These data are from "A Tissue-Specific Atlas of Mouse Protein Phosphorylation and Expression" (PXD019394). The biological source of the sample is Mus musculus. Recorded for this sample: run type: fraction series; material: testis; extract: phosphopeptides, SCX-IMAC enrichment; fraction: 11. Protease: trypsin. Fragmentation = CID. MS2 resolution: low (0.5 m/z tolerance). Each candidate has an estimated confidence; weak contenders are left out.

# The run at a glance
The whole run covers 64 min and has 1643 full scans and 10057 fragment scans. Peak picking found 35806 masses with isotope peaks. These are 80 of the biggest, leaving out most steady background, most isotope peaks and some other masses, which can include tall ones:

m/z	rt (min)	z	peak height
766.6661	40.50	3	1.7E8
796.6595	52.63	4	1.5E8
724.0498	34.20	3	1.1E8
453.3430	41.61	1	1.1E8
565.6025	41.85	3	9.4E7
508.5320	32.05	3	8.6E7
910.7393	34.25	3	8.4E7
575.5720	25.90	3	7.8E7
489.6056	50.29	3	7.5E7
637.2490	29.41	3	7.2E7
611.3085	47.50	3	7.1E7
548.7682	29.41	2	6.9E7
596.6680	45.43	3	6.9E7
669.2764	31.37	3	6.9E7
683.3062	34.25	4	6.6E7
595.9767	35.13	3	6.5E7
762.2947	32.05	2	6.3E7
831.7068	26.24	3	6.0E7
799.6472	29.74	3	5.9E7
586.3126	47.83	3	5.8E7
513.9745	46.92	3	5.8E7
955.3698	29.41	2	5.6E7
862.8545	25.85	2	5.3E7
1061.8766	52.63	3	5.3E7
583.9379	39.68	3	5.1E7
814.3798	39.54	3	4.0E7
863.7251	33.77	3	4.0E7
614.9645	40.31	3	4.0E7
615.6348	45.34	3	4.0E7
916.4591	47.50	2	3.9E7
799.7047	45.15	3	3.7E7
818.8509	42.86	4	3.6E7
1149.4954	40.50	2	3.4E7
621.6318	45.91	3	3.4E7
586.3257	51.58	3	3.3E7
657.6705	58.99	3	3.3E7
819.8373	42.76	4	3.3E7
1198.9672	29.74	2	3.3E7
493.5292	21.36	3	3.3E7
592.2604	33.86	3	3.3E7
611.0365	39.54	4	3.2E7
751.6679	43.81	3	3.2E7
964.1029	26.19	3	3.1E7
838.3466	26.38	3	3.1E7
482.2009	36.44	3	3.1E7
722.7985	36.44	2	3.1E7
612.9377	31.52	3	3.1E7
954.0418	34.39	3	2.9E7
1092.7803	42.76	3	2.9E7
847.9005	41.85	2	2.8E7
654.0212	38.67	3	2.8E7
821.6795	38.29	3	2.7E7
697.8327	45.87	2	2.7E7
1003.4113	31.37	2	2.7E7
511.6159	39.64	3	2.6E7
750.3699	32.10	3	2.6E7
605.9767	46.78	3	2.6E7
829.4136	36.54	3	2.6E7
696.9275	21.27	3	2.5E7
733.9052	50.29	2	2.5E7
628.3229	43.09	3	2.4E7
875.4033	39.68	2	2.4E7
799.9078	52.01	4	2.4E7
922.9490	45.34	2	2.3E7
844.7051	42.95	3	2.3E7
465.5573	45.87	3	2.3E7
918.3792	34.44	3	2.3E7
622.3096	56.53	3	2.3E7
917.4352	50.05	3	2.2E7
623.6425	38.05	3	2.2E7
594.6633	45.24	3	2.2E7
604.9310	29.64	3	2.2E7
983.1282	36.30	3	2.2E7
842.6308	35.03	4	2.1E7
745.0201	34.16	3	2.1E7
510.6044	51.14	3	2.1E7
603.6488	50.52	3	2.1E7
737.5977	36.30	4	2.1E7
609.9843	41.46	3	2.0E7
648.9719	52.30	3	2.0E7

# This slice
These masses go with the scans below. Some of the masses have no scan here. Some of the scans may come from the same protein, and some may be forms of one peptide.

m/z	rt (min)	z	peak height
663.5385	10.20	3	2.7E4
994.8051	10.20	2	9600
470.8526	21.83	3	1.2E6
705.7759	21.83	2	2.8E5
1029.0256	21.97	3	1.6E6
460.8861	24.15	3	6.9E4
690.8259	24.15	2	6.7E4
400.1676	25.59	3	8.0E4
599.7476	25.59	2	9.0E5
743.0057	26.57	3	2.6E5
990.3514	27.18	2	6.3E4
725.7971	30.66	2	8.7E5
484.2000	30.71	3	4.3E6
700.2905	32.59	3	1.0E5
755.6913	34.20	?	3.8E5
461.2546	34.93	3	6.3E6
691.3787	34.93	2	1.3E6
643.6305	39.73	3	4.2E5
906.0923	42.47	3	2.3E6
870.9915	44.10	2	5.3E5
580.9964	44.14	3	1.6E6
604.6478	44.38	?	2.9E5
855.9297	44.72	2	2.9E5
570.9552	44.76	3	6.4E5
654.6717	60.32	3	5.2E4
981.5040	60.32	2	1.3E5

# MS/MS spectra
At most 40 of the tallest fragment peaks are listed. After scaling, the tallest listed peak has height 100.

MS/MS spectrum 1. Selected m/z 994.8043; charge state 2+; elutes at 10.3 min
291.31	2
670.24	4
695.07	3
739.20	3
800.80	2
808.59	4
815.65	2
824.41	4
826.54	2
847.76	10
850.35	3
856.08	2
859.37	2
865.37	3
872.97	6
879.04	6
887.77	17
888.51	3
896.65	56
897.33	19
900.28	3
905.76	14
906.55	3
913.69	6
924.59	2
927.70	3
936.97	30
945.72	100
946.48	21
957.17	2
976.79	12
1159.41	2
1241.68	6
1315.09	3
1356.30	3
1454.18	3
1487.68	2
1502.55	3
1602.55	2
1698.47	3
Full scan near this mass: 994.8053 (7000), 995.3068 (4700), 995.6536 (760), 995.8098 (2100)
Peaks accounted for: none made
Suggested sequence: no reliable match

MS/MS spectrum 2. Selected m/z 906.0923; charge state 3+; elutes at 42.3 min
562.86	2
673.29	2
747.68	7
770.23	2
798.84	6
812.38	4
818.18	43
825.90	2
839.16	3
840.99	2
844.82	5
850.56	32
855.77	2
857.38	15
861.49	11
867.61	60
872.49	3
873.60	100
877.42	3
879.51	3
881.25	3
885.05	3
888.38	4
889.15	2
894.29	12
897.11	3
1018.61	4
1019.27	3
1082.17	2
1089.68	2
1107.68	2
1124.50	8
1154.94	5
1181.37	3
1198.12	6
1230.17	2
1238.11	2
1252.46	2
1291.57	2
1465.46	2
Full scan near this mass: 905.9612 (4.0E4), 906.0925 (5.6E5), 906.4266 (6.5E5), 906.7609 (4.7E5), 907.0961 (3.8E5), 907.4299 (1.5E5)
Peaks accounted for:
y6: 673.29
y8 +PS: 857.38
y11 +PGL: 1124.50
y11(2+): 562.86
y19(2+): 1018.61
y22(3+) +GSQ: 770.23
y23(2+) +S: 1198.12
y24(3+) +G: 818.18
y25(3+) +P: 850.56
b15-H3PO4(2+): 747.68
b18-H3PO4(2+): 881.25
b10-H2O or y16-H2O(2+): 894.29
prec-H3PO4(3+): 873.60
Suggested sequence: S(+79.97)PGSGSQSSGWHEVEPGLPSPSTLKK
Est. probability: 70%
Alternative assignments: SPGS(+79.97)GSQSSGWHEVEPGLPSPSTLKK - 10%; SPGSGS(+79.97)QSSGWHEVEPGLPSPSTLKK - 5%
The fragments leave the site open.

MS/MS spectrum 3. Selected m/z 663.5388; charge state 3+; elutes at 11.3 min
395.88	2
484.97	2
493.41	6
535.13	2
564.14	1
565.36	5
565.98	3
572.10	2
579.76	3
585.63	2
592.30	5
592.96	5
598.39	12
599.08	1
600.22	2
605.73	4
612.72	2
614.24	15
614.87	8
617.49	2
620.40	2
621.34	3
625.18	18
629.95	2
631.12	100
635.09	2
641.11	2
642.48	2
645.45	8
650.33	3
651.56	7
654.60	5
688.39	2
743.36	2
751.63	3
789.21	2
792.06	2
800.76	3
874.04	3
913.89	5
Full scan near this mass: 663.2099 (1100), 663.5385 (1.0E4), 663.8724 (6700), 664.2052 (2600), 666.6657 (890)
Peaks accounted for:
y6: 650.33
y9(2+) +PGT(+79.97): 493.41
b9(2+): 579.76
b14(2+): 913.89
y15-H2O(3+): 614.87
b10-H3PO4(2+): 621.34
b12-H3PO4(2+): 743.36
b13-H3PO4(2+): 800.76
prec-H3PO4(3+): 631.12
Suggested sequence: KC(+57.02)DHES(+79.97)S(+79.97)PGT(+79.97)DEDKSG
Est. probability: 85%

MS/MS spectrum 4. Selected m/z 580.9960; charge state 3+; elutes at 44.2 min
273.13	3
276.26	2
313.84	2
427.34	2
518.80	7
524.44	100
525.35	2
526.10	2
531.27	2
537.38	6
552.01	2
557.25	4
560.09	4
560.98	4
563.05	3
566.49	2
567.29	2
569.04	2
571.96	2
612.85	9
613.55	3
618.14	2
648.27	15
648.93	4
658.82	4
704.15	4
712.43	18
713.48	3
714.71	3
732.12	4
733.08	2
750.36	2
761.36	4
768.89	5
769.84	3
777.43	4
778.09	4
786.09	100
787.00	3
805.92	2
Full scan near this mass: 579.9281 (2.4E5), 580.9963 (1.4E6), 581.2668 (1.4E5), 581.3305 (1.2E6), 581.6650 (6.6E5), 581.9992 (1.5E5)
Peaks accounted for:
y7(2+): 427.34
y10(2+) +NQE: 612.85
y11(2+) +A: 648.27
y12(2+) +Q: 712.43
y13(2+) +F: 786.09
y13(3+): 524.44
Suggested sequence: AVFQANQENLPILKR
Est. probability: 90%

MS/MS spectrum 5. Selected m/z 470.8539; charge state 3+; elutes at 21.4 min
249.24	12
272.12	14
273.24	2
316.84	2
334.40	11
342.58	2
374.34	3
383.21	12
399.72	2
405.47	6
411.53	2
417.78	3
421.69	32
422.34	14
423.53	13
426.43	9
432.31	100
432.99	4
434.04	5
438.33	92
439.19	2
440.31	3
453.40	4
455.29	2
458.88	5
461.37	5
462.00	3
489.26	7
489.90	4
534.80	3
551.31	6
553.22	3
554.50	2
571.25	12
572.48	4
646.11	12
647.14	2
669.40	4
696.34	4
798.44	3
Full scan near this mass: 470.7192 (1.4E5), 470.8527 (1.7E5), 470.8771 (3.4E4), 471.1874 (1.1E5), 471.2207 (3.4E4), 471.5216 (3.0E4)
Peaks accounted for:
y4(2+): 249.24
y8(2+): 489.26
b3 +HDT(+79.97): 434.04
b5 +PD: 646.11
b10(3+): 422.34
y6-H3PO4(2+): 334.40
y8-H3PO4(2+): 440.31
y6(2+) or y3-NH3: 383.21
prec-H3PO4(3+): 438.33
b5 isotope: 647.14
Suggested sequence: HDT(+79.97)PDTS(+79.97)PPRK
Est. probability: 85%
Alternative assignments: HDT(+79.97)PDT(+79.97)SPPRK - 10%
The fragments leave the site open.

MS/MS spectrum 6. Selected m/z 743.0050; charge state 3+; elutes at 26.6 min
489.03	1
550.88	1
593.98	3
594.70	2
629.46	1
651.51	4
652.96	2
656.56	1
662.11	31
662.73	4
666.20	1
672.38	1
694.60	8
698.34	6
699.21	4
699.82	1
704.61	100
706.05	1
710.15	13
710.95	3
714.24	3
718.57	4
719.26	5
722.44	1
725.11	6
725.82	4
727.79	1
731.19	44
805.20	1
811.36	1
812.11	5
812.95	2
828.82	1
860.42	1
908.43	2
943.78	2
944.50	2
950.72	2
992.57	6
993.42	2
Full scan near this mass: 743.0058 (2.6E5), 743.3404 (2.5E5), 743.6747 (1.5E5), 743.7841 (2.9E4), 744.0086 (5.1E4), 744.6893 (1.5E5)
Peaks accounted for:
b13(2+): 731.19
y10-H2O(2+): 593.98
prec-H3PO4(3+): 710.15
Suggested sequence: (-17.03)-QVDEGMWPPPNNLLNQS(+79.97)PK
Est. probability: 30%

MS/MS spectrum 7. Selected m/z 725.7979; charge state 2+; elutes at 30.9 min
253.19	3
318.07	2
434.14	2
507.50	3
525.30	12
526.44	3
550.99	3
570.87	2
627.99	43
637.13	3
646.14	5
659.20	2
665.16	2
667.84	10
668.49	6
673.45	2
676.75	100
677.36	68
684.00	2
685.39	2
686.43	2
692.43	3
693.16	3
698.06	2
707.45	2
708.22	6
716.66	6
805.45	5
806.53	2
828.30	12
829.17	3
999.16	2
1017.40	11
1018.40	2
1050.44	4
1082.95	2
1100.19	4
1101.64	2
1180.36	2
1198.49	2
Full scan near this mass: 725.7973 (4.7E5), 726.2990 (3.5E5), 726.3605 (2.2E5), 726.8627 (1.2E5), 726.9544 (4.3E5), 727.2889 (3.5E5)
Peaks accounted for:
y4: 525.30
y5 +S(+79.97): 692.43
y6 +L: 805.45
y8 +PD: 1017.40
y9 +T(+79.97): 1198.49
b2 +HD: 253.19
b3 +T(+79.97): 434.14
b5 +PD: 646.14
y6-H3PO4: 707.45
y9-H3PO4(2+): 550.99
b5-H2O: 627.99
b7-H3PO4: 828.30
prec-H3PO4(2+): 676.75
y4 isotope: 526.44
y6 isotope: 806.53
b7-H3PO4 isotope: 829.17
y8 isotope: 1018.40
Suggested sequence: HDT(+79.97)PDLS(+79.97)PPRR
Est. probability: 99%

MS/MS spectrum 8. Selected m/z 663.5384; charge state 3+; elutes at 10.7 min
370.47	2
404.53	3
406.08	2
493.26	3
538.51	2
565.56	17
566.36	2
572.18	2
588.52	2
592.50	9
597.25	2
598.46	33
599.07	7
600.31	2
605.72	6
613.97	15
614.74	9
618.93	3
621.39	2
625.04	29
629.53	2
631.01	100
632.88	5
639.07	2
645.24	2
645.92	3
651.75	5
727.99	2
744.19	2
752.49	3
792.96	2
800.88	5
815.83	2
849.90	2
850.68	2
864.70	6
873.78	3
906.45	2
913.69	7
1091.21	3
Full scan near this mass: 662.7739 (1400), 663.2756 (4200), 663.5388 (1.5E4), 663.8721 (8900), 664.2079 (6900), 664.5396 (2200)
Peaks accounted for:
y9(2+): 493.26
b11(2+): 727.99
b13(2+) +ED: 849.90
b14(2+) +K: 913.69
y13-H3PO4(2+): 744.19
b7-H3PO4: 906.45
b10-H3PO4(2+): 621.39
b13-H3PO4(2+): 800.88
b14-H3PO4(2+): 864.70
prec-H3PO4(3+): 631.01
Suggested sequence: KC(+57.02)DHES(+79.97)S(+79.97)PGT(+79.97)DEDKSG
Est. probability: 70%

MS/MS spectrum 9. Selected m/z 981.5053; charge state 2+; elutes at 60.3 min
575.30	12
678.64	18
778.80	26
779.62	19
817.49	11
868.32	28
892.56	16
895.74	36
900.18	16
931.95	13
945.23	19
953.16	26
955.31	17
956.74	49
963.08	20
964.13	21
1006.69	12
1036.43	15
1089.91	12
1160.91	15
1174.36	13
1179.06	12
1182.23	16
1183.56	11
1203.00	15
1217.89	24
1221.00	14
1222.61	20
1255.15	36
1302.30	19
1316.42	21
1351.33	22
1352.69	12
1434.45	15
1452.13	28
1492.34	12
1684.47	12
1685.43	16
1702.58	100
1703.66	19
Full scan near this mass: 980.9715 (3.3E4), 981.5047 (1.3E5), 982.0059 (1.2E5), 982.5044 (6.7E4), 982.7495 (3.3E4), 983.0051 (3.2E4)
Peaks accounted for:
y5: 575.30
y8 +LGF: 892.56
y11 +C(+57.02)GL: 1222.61
b8: 900.18
b11 +GLL: 1183.56
b16: 1702.58
b16 isotope: 1703.66
Suggested sequence: (-17.03)-QVGNKTEC(+57.02)GLLGFVTDLK
Est. probability: 90%

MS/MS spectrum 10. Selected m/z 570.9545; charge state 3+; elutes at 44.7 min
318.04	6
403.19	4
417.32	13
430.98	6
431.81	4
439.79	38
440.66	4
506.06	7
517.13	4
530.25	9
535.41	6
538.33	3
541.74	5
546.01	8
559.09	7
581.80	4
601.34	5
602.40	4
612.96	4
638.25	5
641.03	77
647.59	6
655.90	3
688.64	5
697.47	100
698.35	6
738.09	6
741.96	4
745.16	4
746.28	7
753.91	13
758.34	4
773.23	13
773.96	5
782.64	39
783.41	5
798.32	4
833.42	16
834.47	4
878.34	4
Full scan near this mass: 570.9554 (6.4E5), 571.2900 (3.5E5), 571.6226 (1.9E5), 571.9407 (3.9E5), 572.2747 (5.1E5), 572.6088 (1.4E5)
Peaks accounted for:
y7: 878.34
y7(2+): 439.79
y10(2+) +MRD: 641.03
y11(2+) +I: 697.47
y12(2+) +I: 753.91
b3 +FGI: 318.04
b7: 833.42
b7(2+): 417.32
b9(2+) +PQ: 530.25
y13-H2O(2+): 773.23
y13(2+) or b13(2+): 782.64
b7 isotope: 834.47
Suggested sequence: FGIIMRDPQTEEFK
Est. probability: 90%

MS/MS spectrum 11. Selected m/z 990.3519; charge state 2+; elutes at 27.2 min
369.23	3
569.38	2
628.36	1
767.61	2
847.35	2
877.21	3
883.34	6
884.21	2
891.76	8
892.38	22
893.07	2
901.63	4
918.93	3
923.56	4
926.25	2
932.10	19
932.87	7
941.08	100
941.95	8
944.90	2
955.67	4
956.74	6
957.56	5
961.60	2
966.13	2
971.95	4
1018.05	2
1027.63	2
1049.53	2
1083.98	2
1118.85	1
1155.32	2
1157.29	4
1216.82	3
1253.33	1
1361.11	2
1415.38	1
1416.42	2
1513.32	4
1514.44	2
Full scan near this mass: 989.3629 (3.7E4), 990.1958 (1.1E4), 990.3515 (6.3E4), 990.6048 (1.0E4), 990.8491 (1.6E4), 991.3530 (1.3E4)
Peaks accounted for: none made
Suggested sequence: unidentified

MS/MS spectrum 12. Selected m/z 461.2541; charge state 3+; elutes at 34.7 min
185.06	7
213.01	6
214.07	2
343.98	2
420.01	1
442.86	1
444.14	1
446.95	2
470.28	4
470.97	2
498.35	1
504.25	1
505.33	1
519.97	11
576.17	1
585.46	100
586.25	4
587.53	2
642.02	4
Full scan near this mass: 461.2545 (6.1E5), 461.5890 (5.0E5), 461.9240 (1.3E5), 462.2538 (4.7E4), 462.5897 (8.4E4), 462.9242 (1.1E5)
Peaks accounted for:
y9(2+): 470.28
y10(2+) +V: 519.97
y11(2+) +M: 585.46
y12(2+) +I: 642.02
b2 +VI: 213.01
a2: 185.06
Suggested sequence: VIMVTGDHPITAK
Est. probability: 90%

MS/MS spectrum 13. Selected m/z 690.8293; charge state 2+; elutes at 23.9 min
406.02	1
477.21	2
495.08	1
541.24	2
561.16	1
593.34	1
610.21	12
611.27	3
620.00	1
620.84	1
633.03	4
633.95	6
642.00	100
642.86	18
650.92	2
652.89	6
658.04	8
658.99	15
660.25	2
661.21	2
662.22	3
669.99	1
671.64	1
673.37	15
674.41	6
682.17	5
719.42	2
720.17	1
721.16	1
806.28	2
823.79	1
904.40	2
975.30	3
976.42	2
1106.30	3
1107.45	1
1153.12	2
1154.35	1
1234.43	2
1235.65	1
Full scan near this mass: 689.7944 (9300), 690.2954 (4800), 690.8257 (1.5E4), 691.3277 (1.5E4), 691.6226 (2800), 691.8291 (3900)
Peaks accounted for:
y4: 477.21
y6 +PV: 673.37
b9: 904.40
b10 +A: 975.30
b11 +M: 1106.30
b12 +Q: 1234.43
b7-H3PO4: 610.21
b9-H3PO4: 806.28
prec-H3PO4(2+): 642.00
b7-H3PO4 isotope: 611.27
y6 isotope: 674.41
b10 isotope: 976.42
b11 isotope: 1107.45
Suggested sequence: ARGQGAS(+79.97)PVAMQK
Est. probability: 99%

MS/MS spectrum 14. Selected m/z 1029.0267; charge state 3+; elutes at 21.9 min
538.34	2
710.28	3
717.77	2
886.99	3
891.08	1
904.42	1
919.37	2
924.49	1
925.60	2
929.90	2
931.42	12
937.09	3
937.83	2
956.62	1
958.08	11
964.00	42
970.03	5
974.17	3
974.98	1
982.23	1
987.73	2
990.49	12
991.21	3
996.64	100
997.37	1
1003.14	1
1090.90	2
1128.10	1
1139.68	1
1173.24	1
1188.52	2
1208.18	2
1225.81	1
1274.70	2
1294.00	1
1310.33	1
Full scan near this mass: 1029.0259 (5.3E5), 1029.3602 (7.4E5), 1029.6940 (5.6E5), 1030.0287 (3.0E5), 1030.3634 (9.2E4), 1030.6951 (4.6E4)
Peaks accounted for:
y6: 710.28
y13(2+): 717.77
b18(2+): 990.49
y25-H3PO4(3+): 886.99
y26-H3PO4(3+): 929.90
b19-H3PO4(2+): 970.03
prec-H3PO4(3+): 996.64
Suggested sequence: AEEGGES(+79.97)EGDAS(+79.97)EKDAKEGGS(+79.97)DGDHPER
Est. probability: 80%

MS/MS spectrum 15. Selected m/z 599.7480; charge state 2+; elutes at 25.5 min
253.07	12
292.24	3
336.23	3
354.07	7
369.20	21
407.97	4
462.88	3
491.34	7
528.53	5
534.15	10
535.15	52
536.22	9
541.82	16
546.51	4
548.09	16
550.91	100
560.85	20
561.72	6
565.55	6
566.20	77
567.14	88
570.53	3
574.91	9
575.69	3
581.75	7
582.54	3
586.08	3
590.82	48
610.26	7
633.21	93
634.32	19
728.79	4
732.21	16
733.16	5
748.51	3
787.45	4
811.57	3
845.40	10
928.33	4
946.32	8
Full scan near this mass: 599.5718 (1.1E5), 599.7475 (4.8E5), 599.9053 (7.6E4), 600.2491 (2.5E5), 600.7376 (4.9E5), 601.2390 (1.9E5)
Peaks accounted for:
y3 +PPR: 369.20
y4 +S(+79.97): 536.22
y5 +P: 633.21
y7 +PD: 845.40
y8 +T: 946.32
b2 +HD: 253.07
b3 +T: 354.07
b5 +PD: 566.20
y5-H3PO4: 535.15
y8-H2O: 928.33
b3-H2O: 336.23
b5-H2O: 548.09
b7-H3PO4: 732.21
prec-H3PO4(2+): 550.91
prec-H2O(2+): 590.82
y5 isotope: 634.32
b7-H3PO4 isotope: 733.16
Suggested sequence: HDTPDPS(+79.97)PPR
Est. probability: 99%

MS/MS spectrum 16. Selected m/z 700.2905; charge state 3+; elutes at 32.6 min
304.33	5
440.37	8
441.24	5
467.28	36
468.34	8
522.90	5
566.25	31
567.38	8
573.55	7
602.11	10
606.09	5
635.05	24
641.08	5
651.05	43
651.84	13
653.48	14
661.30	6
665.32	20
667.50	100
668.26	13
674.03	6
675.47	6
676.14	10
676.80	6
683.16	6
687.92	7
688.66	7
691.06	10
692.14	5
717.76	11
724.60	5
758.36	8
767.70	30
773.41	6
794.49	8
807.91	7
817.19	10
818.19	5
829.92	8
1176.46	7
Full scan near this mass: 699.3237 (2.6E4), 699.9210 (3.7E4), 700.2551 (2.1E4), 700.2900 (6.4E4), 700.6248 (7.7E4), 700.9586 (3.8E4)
Peaks accounted for:
y3 +YER: 467.28
y4 +V: 566.25
y5 +V: 665.32
y6 +E: 794.49
b7: 817.19
b10 +DDE: 1176.46
b11(2+) +E: 653.48
b12(2+) +E: 717.76
b13(2+) +V: 767.70
b13-H2O(2+): 758.36
b14-H2O(2+): 807.91
y3 isotope: 468.34
y4 isotope: 567.38
b7 isotope: 818.19
Suggested sequence: EKEEEGDDDEEEVVYER
Est. probability: 90%

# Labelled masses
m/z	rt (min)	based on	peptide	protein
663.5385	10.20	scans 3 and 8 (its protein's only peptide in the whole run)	KC(+57.02)DHES(+79.97)S(+79.97)PGT(+79.97)DEDKSG	Ppig (rests on one peptide)
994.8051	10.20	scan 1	no label	-
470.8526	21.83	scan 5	HDT(+79.97)PDTS(+79.97)PPRK (site uncertain)	Bud13
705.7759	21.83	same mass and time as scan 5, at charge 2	HDT(+79.97)PDTS(+79.97)PPRK (site uncertain)	Bud13
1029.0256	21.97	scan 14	AEEGGES(+79.97)EGDAS(+79.97)EKDAKEGGS(+79.97)DGDHPER (uncertain)	Htatsf1, if the peptide is right
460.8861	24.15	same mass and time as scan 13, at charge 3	ARGQGAS(+79.97)PVAMQK	Vcl
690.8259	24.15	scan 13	ARGQGAS(+79.97)PVAMQK	Vcl
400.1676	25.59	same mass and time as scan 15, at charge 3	HDTPDPS(+79.97)PPR	Bud13
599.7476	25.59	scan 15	HDTPDPS(+79.97)PPR	Bud13
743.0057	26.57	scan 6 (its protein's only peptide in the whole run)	(-17.03)-QVDEGMWPPPNNLLNQS(+79.97)PK (only a guess)	Srcin1, if the peptide is right (rests on one peptide)
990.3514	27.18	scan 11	no label	-
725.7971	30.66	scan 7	HDT(+79.97)PDLS(+79.97)PPRR	Bud13
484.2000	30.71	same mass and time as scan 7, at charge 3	HDT(+79.97)PDLS(+79.97)PPRR	Bud13
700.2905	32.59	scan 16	EKEEEGDDDEEEVVYER	Htatsf1
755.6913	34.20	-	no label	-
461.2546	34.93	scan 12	VIMVTGDHPITAK	Atp1a1 (or a close relative)
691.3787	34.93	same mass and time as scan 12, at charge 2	VIMVTGDHPITAK	Atp1a1 (or a close relative)
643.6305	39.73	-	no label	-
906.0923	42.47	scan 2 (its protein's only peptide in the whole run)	S(+79.97)PGSGSQSSGWHEVEPGLPSPSTLKK (site uncertain)	Nfia (rests on one peptide)
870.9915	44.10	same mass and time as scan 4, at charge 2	AVFQANQENLPILKR	Atp1a1
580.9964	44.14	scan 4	AVFQANQENLPILKR	Atp1a1
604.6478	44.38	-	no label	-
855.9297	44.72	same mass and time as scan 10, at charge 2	FGIIMRDPQTEEFK	Htatsf1
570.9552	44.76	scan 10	FGIIMRDPQTEEFK	Htatsf1
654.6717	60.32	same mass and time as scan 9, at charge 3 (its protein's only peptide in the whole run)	(-17.03)-QVGNKTEC(+57.02)GLLGFVTDLK	Atp2b4 (rests on one peptide)
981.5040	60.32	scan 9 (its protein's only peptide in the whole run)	(-17.03)-QVGNKTEC(+57.02)GLLGFVTDLK	Atp2b4 (rests on one peptide)

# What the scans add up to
- Scans 4 and 12: 2 peptides of Sodium/potassium-transporting ATPase subunit alpha-1 (Atp1a1, Q8VDN2). These scans cover residues 431-445 and 613-625 of its 1023 residues. 1 of the peptides could also come from a close relative.
- Scans 5, 7 and 15: 3 peptides of BUD13 homolog (Bud13, Q8R149). These scans cover residues 129-139, 142-151 and 194-204 of its 637 residues.
- Scans 10 and 16: 2 peptides of 17S U2 SnRNP complex component HTATSF1 (Htatsf1, Q8BGC0). These scans cover residues 157-170 and 623-639 of its 757 residues. Scan 14 may belong here too.